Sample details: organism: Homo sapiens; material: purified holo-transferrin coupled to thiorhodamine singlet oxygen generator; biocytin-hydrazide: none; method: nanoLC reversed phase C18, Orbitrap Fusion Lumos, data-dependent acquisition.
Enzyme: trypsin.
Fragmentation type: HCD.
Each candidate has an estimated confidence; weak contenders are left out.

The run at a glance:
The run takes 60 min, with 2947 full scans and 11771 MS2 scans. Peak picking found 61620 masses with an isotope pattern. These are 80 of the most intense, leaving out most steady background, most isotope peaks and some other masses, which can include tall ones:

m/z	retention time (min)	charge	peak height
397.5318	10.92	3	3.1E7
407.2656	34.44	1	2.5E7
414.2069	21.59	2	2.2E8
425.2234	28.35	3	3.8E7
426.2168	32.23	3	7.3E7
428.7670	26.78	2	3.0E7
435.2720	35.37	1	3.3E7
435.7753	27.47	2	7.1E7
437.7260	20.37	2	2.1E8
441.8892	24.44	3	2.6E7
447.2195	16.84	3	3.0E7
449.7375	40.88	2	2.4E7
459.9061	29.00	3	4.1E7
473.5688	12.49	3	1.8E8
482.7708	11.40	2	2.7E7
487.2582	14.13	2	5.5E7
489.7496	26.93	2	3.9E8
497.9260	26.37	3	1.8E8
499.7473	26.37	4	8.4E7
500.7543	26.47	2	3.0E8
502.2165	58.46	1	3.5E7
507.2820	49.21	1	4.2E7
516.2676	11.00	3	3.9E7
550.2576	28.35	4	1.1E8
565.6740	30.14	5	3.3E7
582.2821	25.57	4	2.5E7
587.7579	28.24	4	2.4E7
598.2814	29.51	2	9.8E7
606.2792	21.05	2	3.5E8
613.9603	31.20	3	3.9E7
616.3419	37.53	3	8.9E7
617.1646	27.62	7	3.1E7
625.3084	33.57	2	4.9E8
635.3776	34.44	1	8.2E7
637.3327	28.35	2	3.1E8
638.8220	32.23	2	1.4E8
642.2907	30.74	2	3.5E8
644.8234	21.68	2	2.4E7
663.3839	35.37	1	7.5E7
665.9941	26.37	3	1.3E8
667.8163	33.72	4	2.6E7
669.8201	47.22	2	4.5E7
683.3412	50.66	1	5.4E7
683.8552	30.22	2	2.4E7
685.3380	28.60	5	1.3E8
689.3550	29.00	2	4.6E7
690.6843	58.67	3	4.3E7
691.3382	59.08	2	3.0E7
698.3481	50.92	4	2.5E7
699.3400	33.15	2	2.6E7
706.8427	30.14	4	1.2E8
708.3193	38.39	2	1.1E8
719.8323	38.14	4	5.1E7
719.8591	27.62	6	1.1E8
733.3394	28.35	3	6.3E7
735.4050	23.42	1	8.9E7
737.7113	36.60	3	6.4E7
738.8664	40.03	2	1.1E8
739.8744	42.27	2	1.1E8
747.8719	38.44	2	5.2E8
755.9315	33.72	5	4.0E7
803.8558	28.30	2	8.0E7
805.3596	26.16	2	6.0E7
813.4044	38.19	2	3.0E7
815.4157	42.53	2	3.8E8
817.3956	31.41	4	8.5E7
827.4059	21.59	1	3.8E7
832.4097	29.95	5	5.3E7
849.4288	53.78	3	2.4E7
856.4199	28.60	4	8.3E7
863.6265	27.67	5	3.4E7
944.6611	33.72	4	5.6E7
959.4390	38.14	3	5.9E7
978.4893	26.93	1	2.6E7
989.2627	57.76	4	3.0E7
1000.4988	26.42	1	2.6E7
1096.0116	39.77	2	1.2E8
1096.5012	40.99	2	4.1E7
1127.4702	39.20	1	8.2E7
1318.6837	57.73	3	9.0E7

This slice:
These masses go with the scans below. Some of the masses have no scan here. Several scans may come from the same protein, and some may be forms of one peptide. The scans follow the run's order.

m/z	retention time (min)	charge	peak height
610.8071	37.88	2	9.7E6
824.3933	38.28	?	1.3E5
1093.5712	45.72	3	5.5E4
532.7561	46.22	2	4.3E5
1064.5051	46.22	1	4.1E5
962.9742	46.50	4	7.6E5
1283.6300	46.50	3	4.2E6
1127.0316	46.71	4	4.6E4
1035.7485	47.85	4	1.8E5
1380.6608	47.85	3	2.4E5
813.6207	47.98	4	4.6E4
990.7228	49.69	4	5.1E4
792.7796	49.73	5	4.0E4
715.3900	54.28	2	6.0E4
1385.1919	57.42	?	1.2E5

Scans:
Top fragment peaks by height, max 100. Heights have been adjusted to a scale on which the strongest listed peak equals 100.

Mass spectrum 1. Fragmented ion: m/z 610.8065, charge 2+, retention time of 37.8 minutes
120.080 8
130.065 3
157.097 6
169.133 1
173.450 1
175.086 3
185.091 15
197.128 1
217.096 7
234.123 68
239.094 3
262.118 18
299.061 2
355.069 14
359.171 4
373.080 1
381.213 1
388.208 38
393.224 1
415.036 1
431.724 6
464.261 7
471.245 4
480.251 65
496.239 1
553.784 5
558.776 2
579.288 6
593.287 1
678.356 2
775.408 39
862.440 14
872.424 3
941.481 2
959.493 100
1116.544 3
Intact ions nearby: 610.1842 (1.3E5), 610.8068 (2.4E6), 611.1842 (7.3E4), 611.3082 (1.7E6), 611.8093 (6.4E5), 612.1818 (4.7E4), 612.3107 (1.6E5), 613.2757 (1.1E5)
Best hit: NFPSPVDAAFR
P(correct): 99%
Other candidates: -
Source protein: Hemopexin (HPX, P02790)
Peak annotations:
120.08: immonium F
157.10: internal PS-28
169.13: internal PV-28
185.09: internal PS
197.13: internal PV
234.12: a(2)
262.12: b(2)
359.17: b(3)
381.21: internal PSPV
388.21: y(7)(2+)
393.22: y(3)
431.72: y(8)(2+)
464.26: y(4)
471.25: y(9)-18(2+)
480.25: y(9)(2+)
496.24: internal PSPVD
553.78: y(10)(2+)
579.29: y(5)
678.36: y(6)
775.41: y(7)
862.44: y(8)
941.48: y(9)-18
959.49: y(9)

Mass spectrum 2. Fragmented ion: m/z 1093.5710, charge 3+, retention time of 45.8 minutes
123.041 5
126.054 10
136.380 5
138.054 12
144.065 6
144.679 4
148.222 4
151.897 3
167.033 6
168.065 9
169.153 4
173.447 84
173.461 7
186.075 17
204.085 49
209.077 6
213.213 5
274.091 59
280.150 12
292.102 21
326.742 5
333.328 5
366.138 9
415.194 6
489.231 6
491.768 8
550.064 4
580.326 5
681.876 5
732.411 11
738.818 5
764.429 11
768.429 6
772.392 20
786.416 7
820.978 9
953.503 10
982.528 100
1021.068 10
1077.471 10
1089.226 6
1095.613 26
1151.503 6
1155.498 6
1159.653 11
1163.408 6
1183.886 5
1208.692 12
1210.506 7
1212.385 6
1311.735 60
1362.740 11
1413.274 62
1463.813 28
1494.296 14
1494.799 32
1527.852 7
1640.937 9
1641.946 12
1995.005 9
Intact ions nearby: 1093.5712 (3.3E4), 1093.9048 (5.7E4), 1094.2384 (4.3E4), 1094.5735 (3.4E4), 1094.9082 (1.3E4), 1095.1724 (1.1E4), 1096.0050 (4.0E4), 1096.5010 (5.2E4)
Best hit: no confident match

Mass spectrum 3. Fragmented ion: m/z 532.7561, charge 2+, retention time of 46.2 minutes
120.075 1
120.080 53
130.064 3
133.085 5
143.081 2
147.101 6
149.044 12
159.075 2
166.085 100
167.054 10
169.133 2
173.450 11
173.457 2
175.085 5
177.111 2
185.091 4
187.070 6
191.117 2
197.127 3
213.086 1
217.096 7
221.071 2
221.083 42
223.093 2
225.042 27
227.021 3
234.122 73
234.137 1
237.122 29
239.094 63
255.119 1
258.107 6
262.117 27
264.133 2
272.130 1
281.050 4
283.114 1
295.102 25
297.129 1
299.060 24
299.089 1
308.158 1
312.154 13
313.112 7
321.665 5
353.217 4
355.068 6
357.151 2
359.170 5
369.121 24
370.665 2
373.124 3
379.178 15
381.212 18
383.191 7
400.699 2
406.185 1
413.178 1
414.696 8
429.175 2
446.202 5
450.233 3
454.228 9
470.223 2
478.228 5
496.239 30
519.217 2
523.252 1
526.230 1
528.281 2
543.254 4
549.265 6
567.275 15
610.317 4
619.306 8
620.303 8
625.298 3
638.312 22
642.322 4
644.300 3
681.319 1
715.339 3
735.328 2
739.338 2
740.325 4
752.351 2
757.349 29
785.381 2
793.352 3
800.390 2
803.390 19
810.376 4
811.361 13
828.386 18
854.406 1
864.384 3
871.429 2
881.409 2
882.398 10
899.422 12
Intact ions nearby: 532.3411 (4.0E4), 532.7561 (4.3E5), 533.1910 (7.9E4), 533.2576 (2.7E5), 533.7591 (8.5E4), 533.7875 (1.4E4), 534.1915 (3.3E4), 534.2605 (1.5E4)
Compared with scan 1, the neutral mass is about 156.10 Da lighter. Shared peaks include scan 1's b(2) and b(3). Moved by the same mass: scan 1's y(3) to 237.12 (y(2) here), y(4) to 308.16 (y(3) here), y(7) to 619.31 (y(6) here), y(9) to 803.39 (y(8) here).
Best hit: NFPSPVDAAF
P(correct): 99%
Other candidates: -
Source protein: Hemopexin (HPX, P02790)
Peak annotations:
120.08: immonium F
143.08: internal AA
159.08: internal DA-28
166.09: y(1)
169.13: internal PV-28
185.09: internal PS
187.07: internal DA
197.13: internal PV
234.12: a(2)
237.12: y(2)
258.11: internal DAA
262.12: b(2)
308.16: y(3)
312.15: internal PVD
359.17: b(3)
381.21: internal PSPV
383.19: internal PVDA
429.18: b(4)-17
446.20: b(4)
454.23: internal PVDAA
496.24: internal PSPVD
526.23: b(5)-17
543.25: b(5)
567.28: internal PSPVDA
619.31: y(6)
625.30: b(6)-17
642.32: b(6)
739.34: b(7)-18
740.33: b(7)-17
757.35: b(7)
785.38: y(8)-18
800.39: a(8)
803.39: y(8)
810.38: b(8)-18
811.36: b(8)-17
828.39: b(8)
871.43: a(9)
881.41: b(9)-18
882.40: b(9)-17
899.42: b(9)

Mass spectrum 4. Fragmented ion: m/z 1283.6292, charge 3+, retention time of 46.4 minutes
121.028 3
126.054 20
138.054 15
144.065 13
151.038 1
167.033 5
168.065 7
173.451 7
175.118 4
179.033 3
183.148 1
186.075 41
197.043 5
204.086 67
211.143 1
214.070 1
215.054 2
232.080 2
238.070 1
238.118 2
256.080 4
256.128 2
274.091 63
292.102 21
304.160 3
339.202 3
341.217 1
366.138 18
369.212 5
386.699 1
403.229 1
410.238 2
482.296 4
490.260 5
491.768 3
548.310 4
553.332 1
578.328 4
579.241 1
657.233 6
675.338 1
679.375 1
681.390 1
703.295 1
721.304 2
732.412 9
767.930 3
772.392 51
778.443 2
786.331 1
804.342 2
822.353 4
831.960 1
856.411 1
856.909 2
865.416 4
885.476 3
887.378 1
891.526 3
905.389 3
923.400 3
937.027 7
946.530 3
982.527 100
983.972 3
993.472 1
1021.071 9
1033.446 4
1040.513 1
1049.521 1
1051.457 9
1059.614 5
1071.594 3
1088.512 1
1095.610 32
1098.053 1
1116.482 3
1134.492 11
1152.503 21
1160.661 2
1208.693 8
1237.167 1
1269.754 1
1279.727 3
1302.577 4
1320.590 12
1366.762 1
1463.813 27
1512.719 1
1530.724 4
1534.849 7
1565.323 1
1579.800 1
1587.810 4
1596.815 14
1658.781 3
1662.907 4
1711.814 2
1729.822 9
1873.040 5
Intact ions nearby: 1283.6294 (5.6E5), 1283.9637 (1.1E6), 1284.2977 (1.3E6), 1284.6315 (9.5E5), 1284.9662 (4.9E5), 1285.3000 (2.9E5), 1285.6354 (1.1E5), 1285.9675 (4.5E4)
Best hit: IEETTM[Oxidation]TTQTPAPIQAPSAILPLPGQSVER with O-linked sugar of composition HexNAc1Hex1NeuAc1 (+656.228 Da) (unlocalised)
P(correct): 90%
Other candidates: -
Source protein: Inter-alpha-trypsin inhibitor heavy chain H4 (ITIH4, Q14624)
Peak annotations:
138.05: HexNAc fragment
144.07: HexNAc fragment
168.07: HexNAc-2H2O
175.12: y(1)
183.15: internal PI-28
186.08: HexNAc-H2O
204.09: HexNAc
211.14: internal PI
238.12: internal APS-18
256.13: internal APS
274.09: NeuAc-H2O
292.10: NeuAc
304.16: y(2)
339.20: internal PIQ
366.14: HexHexNAc
369.21: internal PSAI
386.70: y(7)(2+)
403.23: y(3)
410.24: internal APIQ
482.30: internal PSAIL
490.26: y(4)
491.77: y(9)(2+)
548.31: y(10)(2+)
578.33: internal PAPIQA
657.23: HexHexNAcNeuAc
675.34: y(6)
703.30: b(6)-18
721.30: b(6)
732.41: y(14)(2+)
767.93: y(15)(2+)
772.39: y(7)
804.34: b(7)-18
822.35: b(7)
831.96: y(16)(2+)
885.48: y(8)
905.39: b(8)-18
923.40: b(8)
937.03: y(18)(2+)
982.53: y(9)
1021.07: y(20)(2+)
1033.45: b(9)-18
1051.46: b(9)
1071.59: y(21)(2+)
1088.51: b(10)-64
1095.61: y(10)
1134.49: b(10)-18
1152.50: b(10)
1208.69: y(11)
1279.73: y(12)
1302.58: b(12)-18
1320.59: b(12)
1366.76: y(13)
1463.81: y(14)
1512.72: b(14)-18
1530.72: b(14)
1534.85: y(15)
1596.82: Y0(2+)
1658.78: b(15)
1662.91: y(16)
1711.81: b(16)-18
1729.82: b(16)
1873.04: y(18)

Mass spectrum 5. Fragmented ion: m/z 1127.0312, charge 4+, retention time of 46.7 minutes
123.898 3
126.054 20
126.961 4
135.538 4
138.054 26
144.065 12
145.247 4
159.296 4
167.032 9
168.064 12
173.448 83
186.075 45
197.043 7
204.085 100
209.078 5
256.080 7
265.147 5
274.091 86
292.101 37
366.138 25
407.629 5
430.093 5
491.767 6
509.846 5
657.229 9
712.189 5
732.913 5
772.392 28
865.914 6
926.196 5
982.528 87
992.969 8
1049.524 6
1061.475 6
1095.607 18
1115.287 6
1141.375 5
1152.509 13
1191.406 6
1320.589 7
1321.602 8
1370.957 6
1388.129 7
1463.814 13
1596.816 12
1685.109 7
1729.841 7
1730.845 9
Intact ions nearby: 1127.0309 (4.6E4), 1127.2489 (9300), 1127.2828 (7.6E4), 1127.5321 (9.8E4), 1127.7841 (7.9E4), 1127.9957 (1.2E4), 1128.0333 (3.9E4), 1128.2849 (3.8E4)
Best hit: unidentified

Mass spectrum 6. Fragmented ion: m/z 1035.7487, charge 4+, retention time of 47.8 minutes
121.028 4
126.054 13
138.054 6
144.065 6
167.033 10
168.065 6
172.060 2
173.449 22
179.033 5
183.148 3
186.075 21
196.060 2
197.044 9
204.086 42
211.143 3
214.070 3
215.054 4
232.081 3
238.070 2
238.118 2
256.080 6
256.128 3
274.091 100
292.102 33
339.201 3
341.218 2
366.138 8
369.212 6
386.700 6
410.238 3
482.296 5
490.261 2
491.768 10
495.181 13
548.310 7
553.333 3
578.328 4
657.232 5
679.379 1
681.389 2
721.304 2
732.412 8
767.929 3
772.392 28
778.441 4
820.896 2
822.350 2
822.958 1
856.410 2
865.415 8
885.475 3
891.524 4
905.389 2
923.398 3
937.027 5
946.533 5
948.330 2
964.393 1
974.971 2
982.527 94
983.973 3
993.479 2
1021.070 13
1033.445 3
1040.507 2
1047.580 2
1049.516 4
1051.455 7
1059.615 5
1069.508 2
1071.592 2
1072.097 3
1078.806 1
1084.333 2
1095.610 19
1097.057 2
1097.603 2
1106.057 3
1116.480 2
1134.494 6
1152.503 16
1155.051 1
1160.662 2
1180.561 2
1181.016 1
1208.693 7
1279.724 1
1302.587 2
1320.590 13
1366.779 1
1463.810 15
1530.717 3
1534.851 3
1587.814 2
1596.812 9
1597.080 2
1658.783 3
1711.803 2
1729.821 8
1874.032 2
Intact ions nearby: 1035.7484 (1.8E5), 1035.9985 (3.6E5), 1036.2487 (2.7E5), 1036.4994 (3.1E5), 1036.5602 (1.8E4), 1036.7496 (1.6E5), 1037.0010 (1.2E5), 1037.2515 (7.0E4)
Best hit: IEETTM[Oxidation]TTQTPAPIQAPSAILPLPGQSVER plus O-linked sugar of composition HexNAc1Hex1NeuAc2 (+947.323 Da), site not determined
P(correct): 90%
Other candidates: -
Source protein: Inter-alpha-trypsin inhibitor heavy chain H4 (ITIH4, Q14624)
Peak annotations:
138.05: HexNAc fragment
144.07: HexNAc fragment
168.07: HexNAc-2H2O
183.15: internal PI-28
186.08: HexNAc-H2O
204.09: HexNAc
211.14: internal PI
238.12: internal APS-18
256.13: internal APS
274.09: NeuAc-H2O
292.10: NeuAc
339.20: internal PIQ
366.14: HexHexNAc
369.21: internal PSAI
386.70: y(7)(2+)
410.24: internal APIQ
482.30: internal PSAIL
490.26: y(4)
491.77: y(9)(2+)
548.31: y(10)(2+)
578.33: internal PAPIQA
657.23: HexHexNAcNeuAc
721.30: b(6)
732.41: y(14)(2+)
767.93: y(15)(2+)
772.39: y(7)
822.35: b(7)
822.96: y(16)-18(2+)
885.48: y(8)
905.39: b(8)-18
923.40: b(8)
937.03: y(18)(2+)
982.53: y(9)
1021.07: y(20)(2+)
1033.45: b(9)-18
1051.46: b(9)
1071.59: y(21)(2+)
1072.10: y(21)(2+)+i
1095.61: y(10)
1134.49: b(10)-18
1152.50: b(10)
1208.69: y(11)
1279.72: y(12)
1302.59: b(12)-18
1320.59: b(12)
1463.81: y(14)
1530.72: b(14)
1534.85: y(15)
1596.81: Y0(2+)
1658.78: b(15)
1711.80: b(16)-18
1729.82: b(16)

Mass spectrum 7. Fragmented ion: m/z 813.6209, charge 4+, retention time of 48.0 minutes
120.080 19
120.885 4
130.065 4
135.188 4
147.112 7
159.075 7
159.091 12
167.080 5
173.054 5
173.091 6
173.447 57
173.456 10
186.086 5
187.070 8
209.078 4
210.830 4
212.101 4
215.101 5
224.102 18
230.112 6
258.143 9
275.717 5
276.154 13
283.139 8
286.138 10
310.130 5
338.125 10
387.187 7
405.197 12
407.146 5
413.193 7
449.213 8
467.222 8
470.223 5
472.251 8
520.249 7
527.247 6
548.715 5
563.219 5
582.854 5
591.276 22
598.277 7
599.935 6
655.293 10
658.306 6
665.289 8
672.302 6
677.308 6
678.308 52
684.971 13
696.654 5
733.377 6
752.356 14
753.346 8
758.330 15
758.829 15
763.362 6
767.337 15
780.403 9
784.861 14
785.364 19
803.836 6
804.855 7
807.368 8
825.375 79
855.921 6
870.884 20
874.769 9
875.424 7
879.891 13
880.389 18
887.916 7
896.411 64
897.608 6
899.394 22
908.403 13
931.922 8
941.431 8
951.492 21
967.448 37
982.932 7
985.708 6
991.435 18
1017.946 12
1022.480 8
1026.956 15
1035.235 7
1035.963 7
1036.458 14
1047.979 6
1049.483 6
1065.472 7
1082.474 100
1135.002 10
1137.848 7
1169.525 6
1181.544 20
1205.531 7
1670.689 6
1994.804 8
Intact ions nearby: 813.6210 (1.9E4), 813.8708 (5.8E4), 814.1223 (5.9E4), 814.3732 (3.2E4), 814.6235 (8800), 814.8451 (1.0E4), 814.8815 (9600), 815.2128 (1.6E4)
Best hit: DGWHSWPIAHQW[Dioxidation]PQGPSAVDAAFSWEEK
P(correct): 70%
Other candidates: DGW[Dioxidation]HSWPIAHQWPQGPSAVDAAFSWEEK (10%); DGWHSW[Dioxidation]PIAHQWPQGPSAVDAAFSWEEK (10%)
Source protein: Hemopexin (HPX, P02790)
Peak annotations for the first candidate:
120.08: immonium F
147.11: y(1)
159.08: internal SA
159.09: immonium W
173.05: b(2)
186.09: internal QG
187.07: internal DA
215.10: internal VD
258.14: y(2)-18
276.15: y(2)
283.14: internal PQG
286.14: internal AVD
387.19: y(3)-18
405.20: y(3)
413.19: y(6)(2+)
467.22: internal PQGPS
470.22: internal PSAVD
591.28: y(4)
658.31: b(11)(2+)
678.31: y(5)
758.33: b(12)-18(2+)
758.83: b(12)-17(2+)
767.34: b(12)(2+)
784.86: y(27)(4+)
807.37: y(6)-18
825.38: y(6)
870.88: b(14)-18(2+)
879.89: b(14)(2+)
880.39: b(14)(2+)+i
896.41: y(7)
899.39: b(15)-18(2+)
908.40: b(15)(2+)
967.45: y(8)
991.44: b(17)-18(2+)
1026.96: b(18)-18(2+)
1035.96: b(18)(2+)
1036.46: b(18)(2+)+i
1082.47: y(9)
1169.53: b(10)-18
1181.54: y(10)
1205.53: b(22)-17(2+)

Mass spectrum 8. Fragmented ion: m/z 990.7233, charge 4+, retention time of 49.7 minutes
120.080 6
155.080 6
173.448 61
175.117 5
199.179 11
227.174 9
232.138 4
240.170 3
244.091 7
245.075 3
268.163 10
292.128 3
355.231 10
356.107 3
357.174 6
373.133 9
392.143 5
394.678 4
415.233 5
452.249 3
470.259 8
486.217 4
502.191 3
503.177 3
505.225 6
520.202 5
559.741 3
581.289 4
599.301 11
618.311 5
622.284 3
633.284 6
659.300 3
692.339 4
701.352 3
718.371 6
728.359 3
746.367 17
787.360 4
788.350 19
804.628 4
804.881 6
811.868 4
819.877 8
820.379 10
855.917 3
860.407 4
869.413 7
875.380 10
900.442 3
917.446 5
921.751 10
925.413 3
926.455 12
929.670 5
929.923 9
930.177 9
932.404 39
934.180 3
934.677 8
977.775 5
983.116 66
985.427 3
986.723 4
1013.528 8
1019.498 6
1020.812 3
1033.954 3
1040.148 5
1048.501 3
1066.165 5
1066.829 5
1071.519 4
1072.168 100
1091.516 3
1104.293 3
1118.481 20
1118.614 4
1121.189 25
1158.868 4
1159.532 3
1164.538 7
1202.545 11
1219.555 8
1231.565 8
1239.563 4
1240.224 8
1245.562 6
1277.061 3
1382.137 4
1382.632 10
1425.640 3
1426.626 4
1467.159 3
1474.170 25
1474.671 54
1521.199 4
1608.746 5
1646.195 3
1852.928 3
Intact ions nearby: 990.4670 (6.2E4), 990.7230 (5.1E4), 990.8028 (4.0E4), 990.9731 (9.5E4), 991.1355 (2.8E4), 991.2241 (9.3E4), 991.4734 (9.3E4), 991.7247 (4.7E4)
Best hit: LLQDEFPGIPSPLDAAVECH[Oxidation]RGECQAEGVLFFQGDR
P(correct): 30%
Other candidates: another sequence or form (70%)
Source protein: Hemopexin (HPX, P02790), if the peptide is right
Peak annotations:
120.08: immonium F
155.08: internal PG
175.12: y(1)
199.18: a(2)
227.17: b(2)
244.09: internal QD
245.08: internal DE
268.16: internal PGI
355.23: b(3)
357.17: internal LQD
373.13: internal QDE
392.14: internal DEF
415.23: internal FPGI
452.25: b(4)-18
470.26: b(4)
486.22: internal LQDE
520.20: internal QDEF
581.29: b(5)-18
599.30: b(5)
622.28: y(5)
718.37: a(6)
728.36: b(6)-18
746.37: b(6)
900.44: b(8)
921.75: y(25)(3+)
934.18: y(34)(4+)
983.12: y(27)(3+)
1013.53: b(9)
1020.81: y(28)(3+)
1072.17: y(30)(3+)
1121.19: y(31)(3+)
1202.55: y(33)(3+)
1219.56: y(22)(2+)
1277.06: y(23)(2+)
1382.14: y(25)(2+)
1382.63: y(25)(2+)+i
1425.64: y(26)(2+)
1474.17: y(27)(2+)
1474.67: y(27)(2+)+i

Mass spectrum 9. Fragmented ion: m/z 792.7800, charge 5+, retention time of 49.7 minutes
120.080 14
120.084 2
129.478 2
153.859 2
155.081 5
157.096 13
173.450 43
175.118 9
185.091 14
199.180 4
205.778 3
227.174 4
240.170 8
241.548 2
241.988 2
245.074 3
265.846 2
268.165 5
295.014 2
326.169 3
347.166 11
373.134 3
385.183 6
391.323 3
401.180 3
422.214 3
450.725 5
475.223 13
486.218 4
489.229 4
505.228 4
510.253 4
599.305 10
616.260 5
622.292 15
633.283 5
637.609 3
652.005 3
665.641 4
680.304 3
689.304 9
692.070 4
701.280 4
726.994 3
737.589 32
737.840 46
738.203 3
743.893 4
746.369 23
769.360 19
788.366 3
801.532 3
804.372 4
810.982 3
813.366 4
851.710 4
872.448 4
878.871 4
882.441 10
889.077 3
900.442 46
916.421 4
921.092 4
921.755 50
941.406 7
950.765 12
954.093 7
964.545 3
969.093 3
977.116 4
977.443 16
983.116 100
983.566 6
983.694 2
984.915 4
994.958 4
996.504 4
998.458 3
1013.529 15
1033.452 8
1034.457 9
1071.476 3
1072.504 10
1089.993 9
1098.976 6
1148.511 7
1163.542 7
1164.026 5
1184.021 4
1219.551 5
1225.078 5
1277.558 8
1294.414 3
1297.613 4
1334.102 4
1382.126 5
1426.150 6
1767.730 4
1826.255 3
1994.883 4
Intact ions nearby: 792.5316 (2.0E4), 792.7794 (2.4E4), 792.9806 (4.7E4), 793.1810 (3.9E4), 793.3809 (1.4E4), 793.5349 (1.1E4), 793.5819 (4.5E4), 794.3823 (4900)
Best hit: LLQDEFPGIPSPLDAAVECH[Oxidation]RGECQAEGVLFFQGDR
P(correct): 65%
Other candidates: another sequence or form (35%)
Source protein: Hemopexin (HPX, P02790), if the peptide is right
Peak annotations:
120.08: immonium F
155.08: internal PG
157.10: internal GV
175.12: y(1)
185.09: internal PS
199.18: a(2)
227.17: b(2)
245.07: internal DE
268.17: internal PGI
326.17: internal PLD
347.17: y(3)
373.13: internal QDE
385.18: y(6)(2+)
475.22: y(4)
486.22: internal LQDE
510.25: internal PSPLD
599.31: b(5)
622.29: y(5)
746.37: b(6)
769.36: y(6)
813.37: y(22)(3+)
851.71: y(23)(3+)
872.45: a(8)
882.44: y(7)
900.44: b(8)
921.76: y(25)(3+)
950.77: y(26)(3+)
983.12: y(27)(3+)
996.50: b(9)-17
1013.53: b(9)
1034.46: y(18)(2+)
1098.98: y(19)(2+)
1148.51: y(20)(2+)
1184.02: y(21)(2+)
1219.55: y(22)(2+)
1382.13: y(25)(2+)

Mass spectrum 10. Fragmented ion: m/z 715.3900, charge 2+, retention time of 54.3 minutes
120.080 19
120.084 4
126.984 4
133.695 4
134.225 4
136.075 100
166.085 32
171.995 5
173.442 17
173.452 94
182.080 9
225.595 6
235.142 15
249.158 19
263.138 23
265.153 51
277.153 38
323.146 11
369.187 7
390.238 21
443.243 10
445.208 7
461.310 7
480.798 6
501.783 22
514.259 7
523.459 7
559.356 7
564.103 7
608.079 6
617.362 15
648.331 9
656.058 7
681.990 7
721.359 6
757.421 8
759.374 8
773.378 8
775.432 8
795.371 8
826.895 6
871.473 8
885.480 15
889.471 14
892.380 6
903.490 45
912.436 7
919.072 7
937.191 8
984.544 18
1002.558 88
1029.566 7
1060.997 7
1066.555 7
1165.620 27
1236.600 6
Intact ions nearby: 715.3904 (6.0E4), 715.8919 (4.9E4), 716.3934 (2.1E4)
Best hit: LYLVQGTQVYVF
P(correct): 99%
Other candidates: -
Source protein: Hemopexin (HPX, P02790)
Peak annotations:
120.08: immonium F
136.08: immonium Y
166.09: y(1)
235.14: internal VY-28
249.16: a(2)
263.14: internal VY
265.15: y(2)
277.15: b(2)
390.24: b(3)
617.36: b(5)
757.42: b(7)-18
775.43: b(7)
885.48: b(8)-18
903.49: b(8)
984.54: b(9)-18
1002.56: b(9)
1165.62: b(10)

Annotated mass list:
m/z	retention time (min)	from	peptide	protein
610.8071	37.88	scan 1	NFPSPVDAAFR	HPX
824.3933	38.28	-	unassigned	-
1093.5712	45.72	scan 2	unassigned	-
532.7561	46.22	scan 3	NFPSPVDAAF	HPX
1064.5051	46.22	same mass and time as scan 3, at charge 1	NFPSPVDAAF	HPX
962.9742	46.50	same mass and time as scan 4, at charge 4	IEETTM[Oxidation]TTQTPAPIQAPSAILPLPGQSVER and O-linked sugar of composition HexNAc1Hex1NeuAc1 (+656.228 Da), position not fixed by the fragments	ITIH4
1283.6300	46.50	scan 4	IEETTM[Oxidation]TTQTPAPIQAPSAILPLPGQSVER with O-linked sugar of composition HexNAc1Hex1NeuAc1 (+656.228 Da); the site is not settled	ITIH4
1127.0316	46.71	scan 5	unassigned	-
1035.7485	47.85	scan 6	IEETTM[Oxidation]TTQTPAPIQAPSAILPLPGQSVER with O-linked sugar of composition HexNAc1Hex1NeuAc2 (+947.323 Da); the site is not settled	ITIH4
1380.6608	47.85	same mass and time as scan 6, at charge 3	IEETTM[Oxidation]TTQTPAPIQAPSAILPLPGQSVER, carrying O-linked sugar of composition HexNAc1Hex1NeuAc2 (+947.323 Da) at an undetermined site	ITIH4
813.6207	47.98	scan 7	DGWHSWPIAHQW[Dioxidation]PQGPSAVDAAFSWEEK (site uncertain)	HPX
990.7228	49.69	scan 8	LLQDEFPGIPSPLDAAVECH[Oxidation]RGECQAEGVLFFQGDR (only a guess)	HPX, if the peptide is right
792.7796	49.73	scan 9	LLQDEFPGIPSPLDAAVECH[Oxidation]RGECQAEGVLFFQGDR (uncertain)	HPX, if the peptide is right
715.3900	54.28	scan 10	LYLVQGTQVYVF	HPX
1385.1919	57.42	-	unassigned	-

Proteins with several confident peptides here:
- Scans 1, 3, 7 and 10: 4 peptides of Hemopexin (HPX, P02790). These scans cover residues 92-102 and 290-329 of its 462 residues. Scans 8 and 9 may belong here too.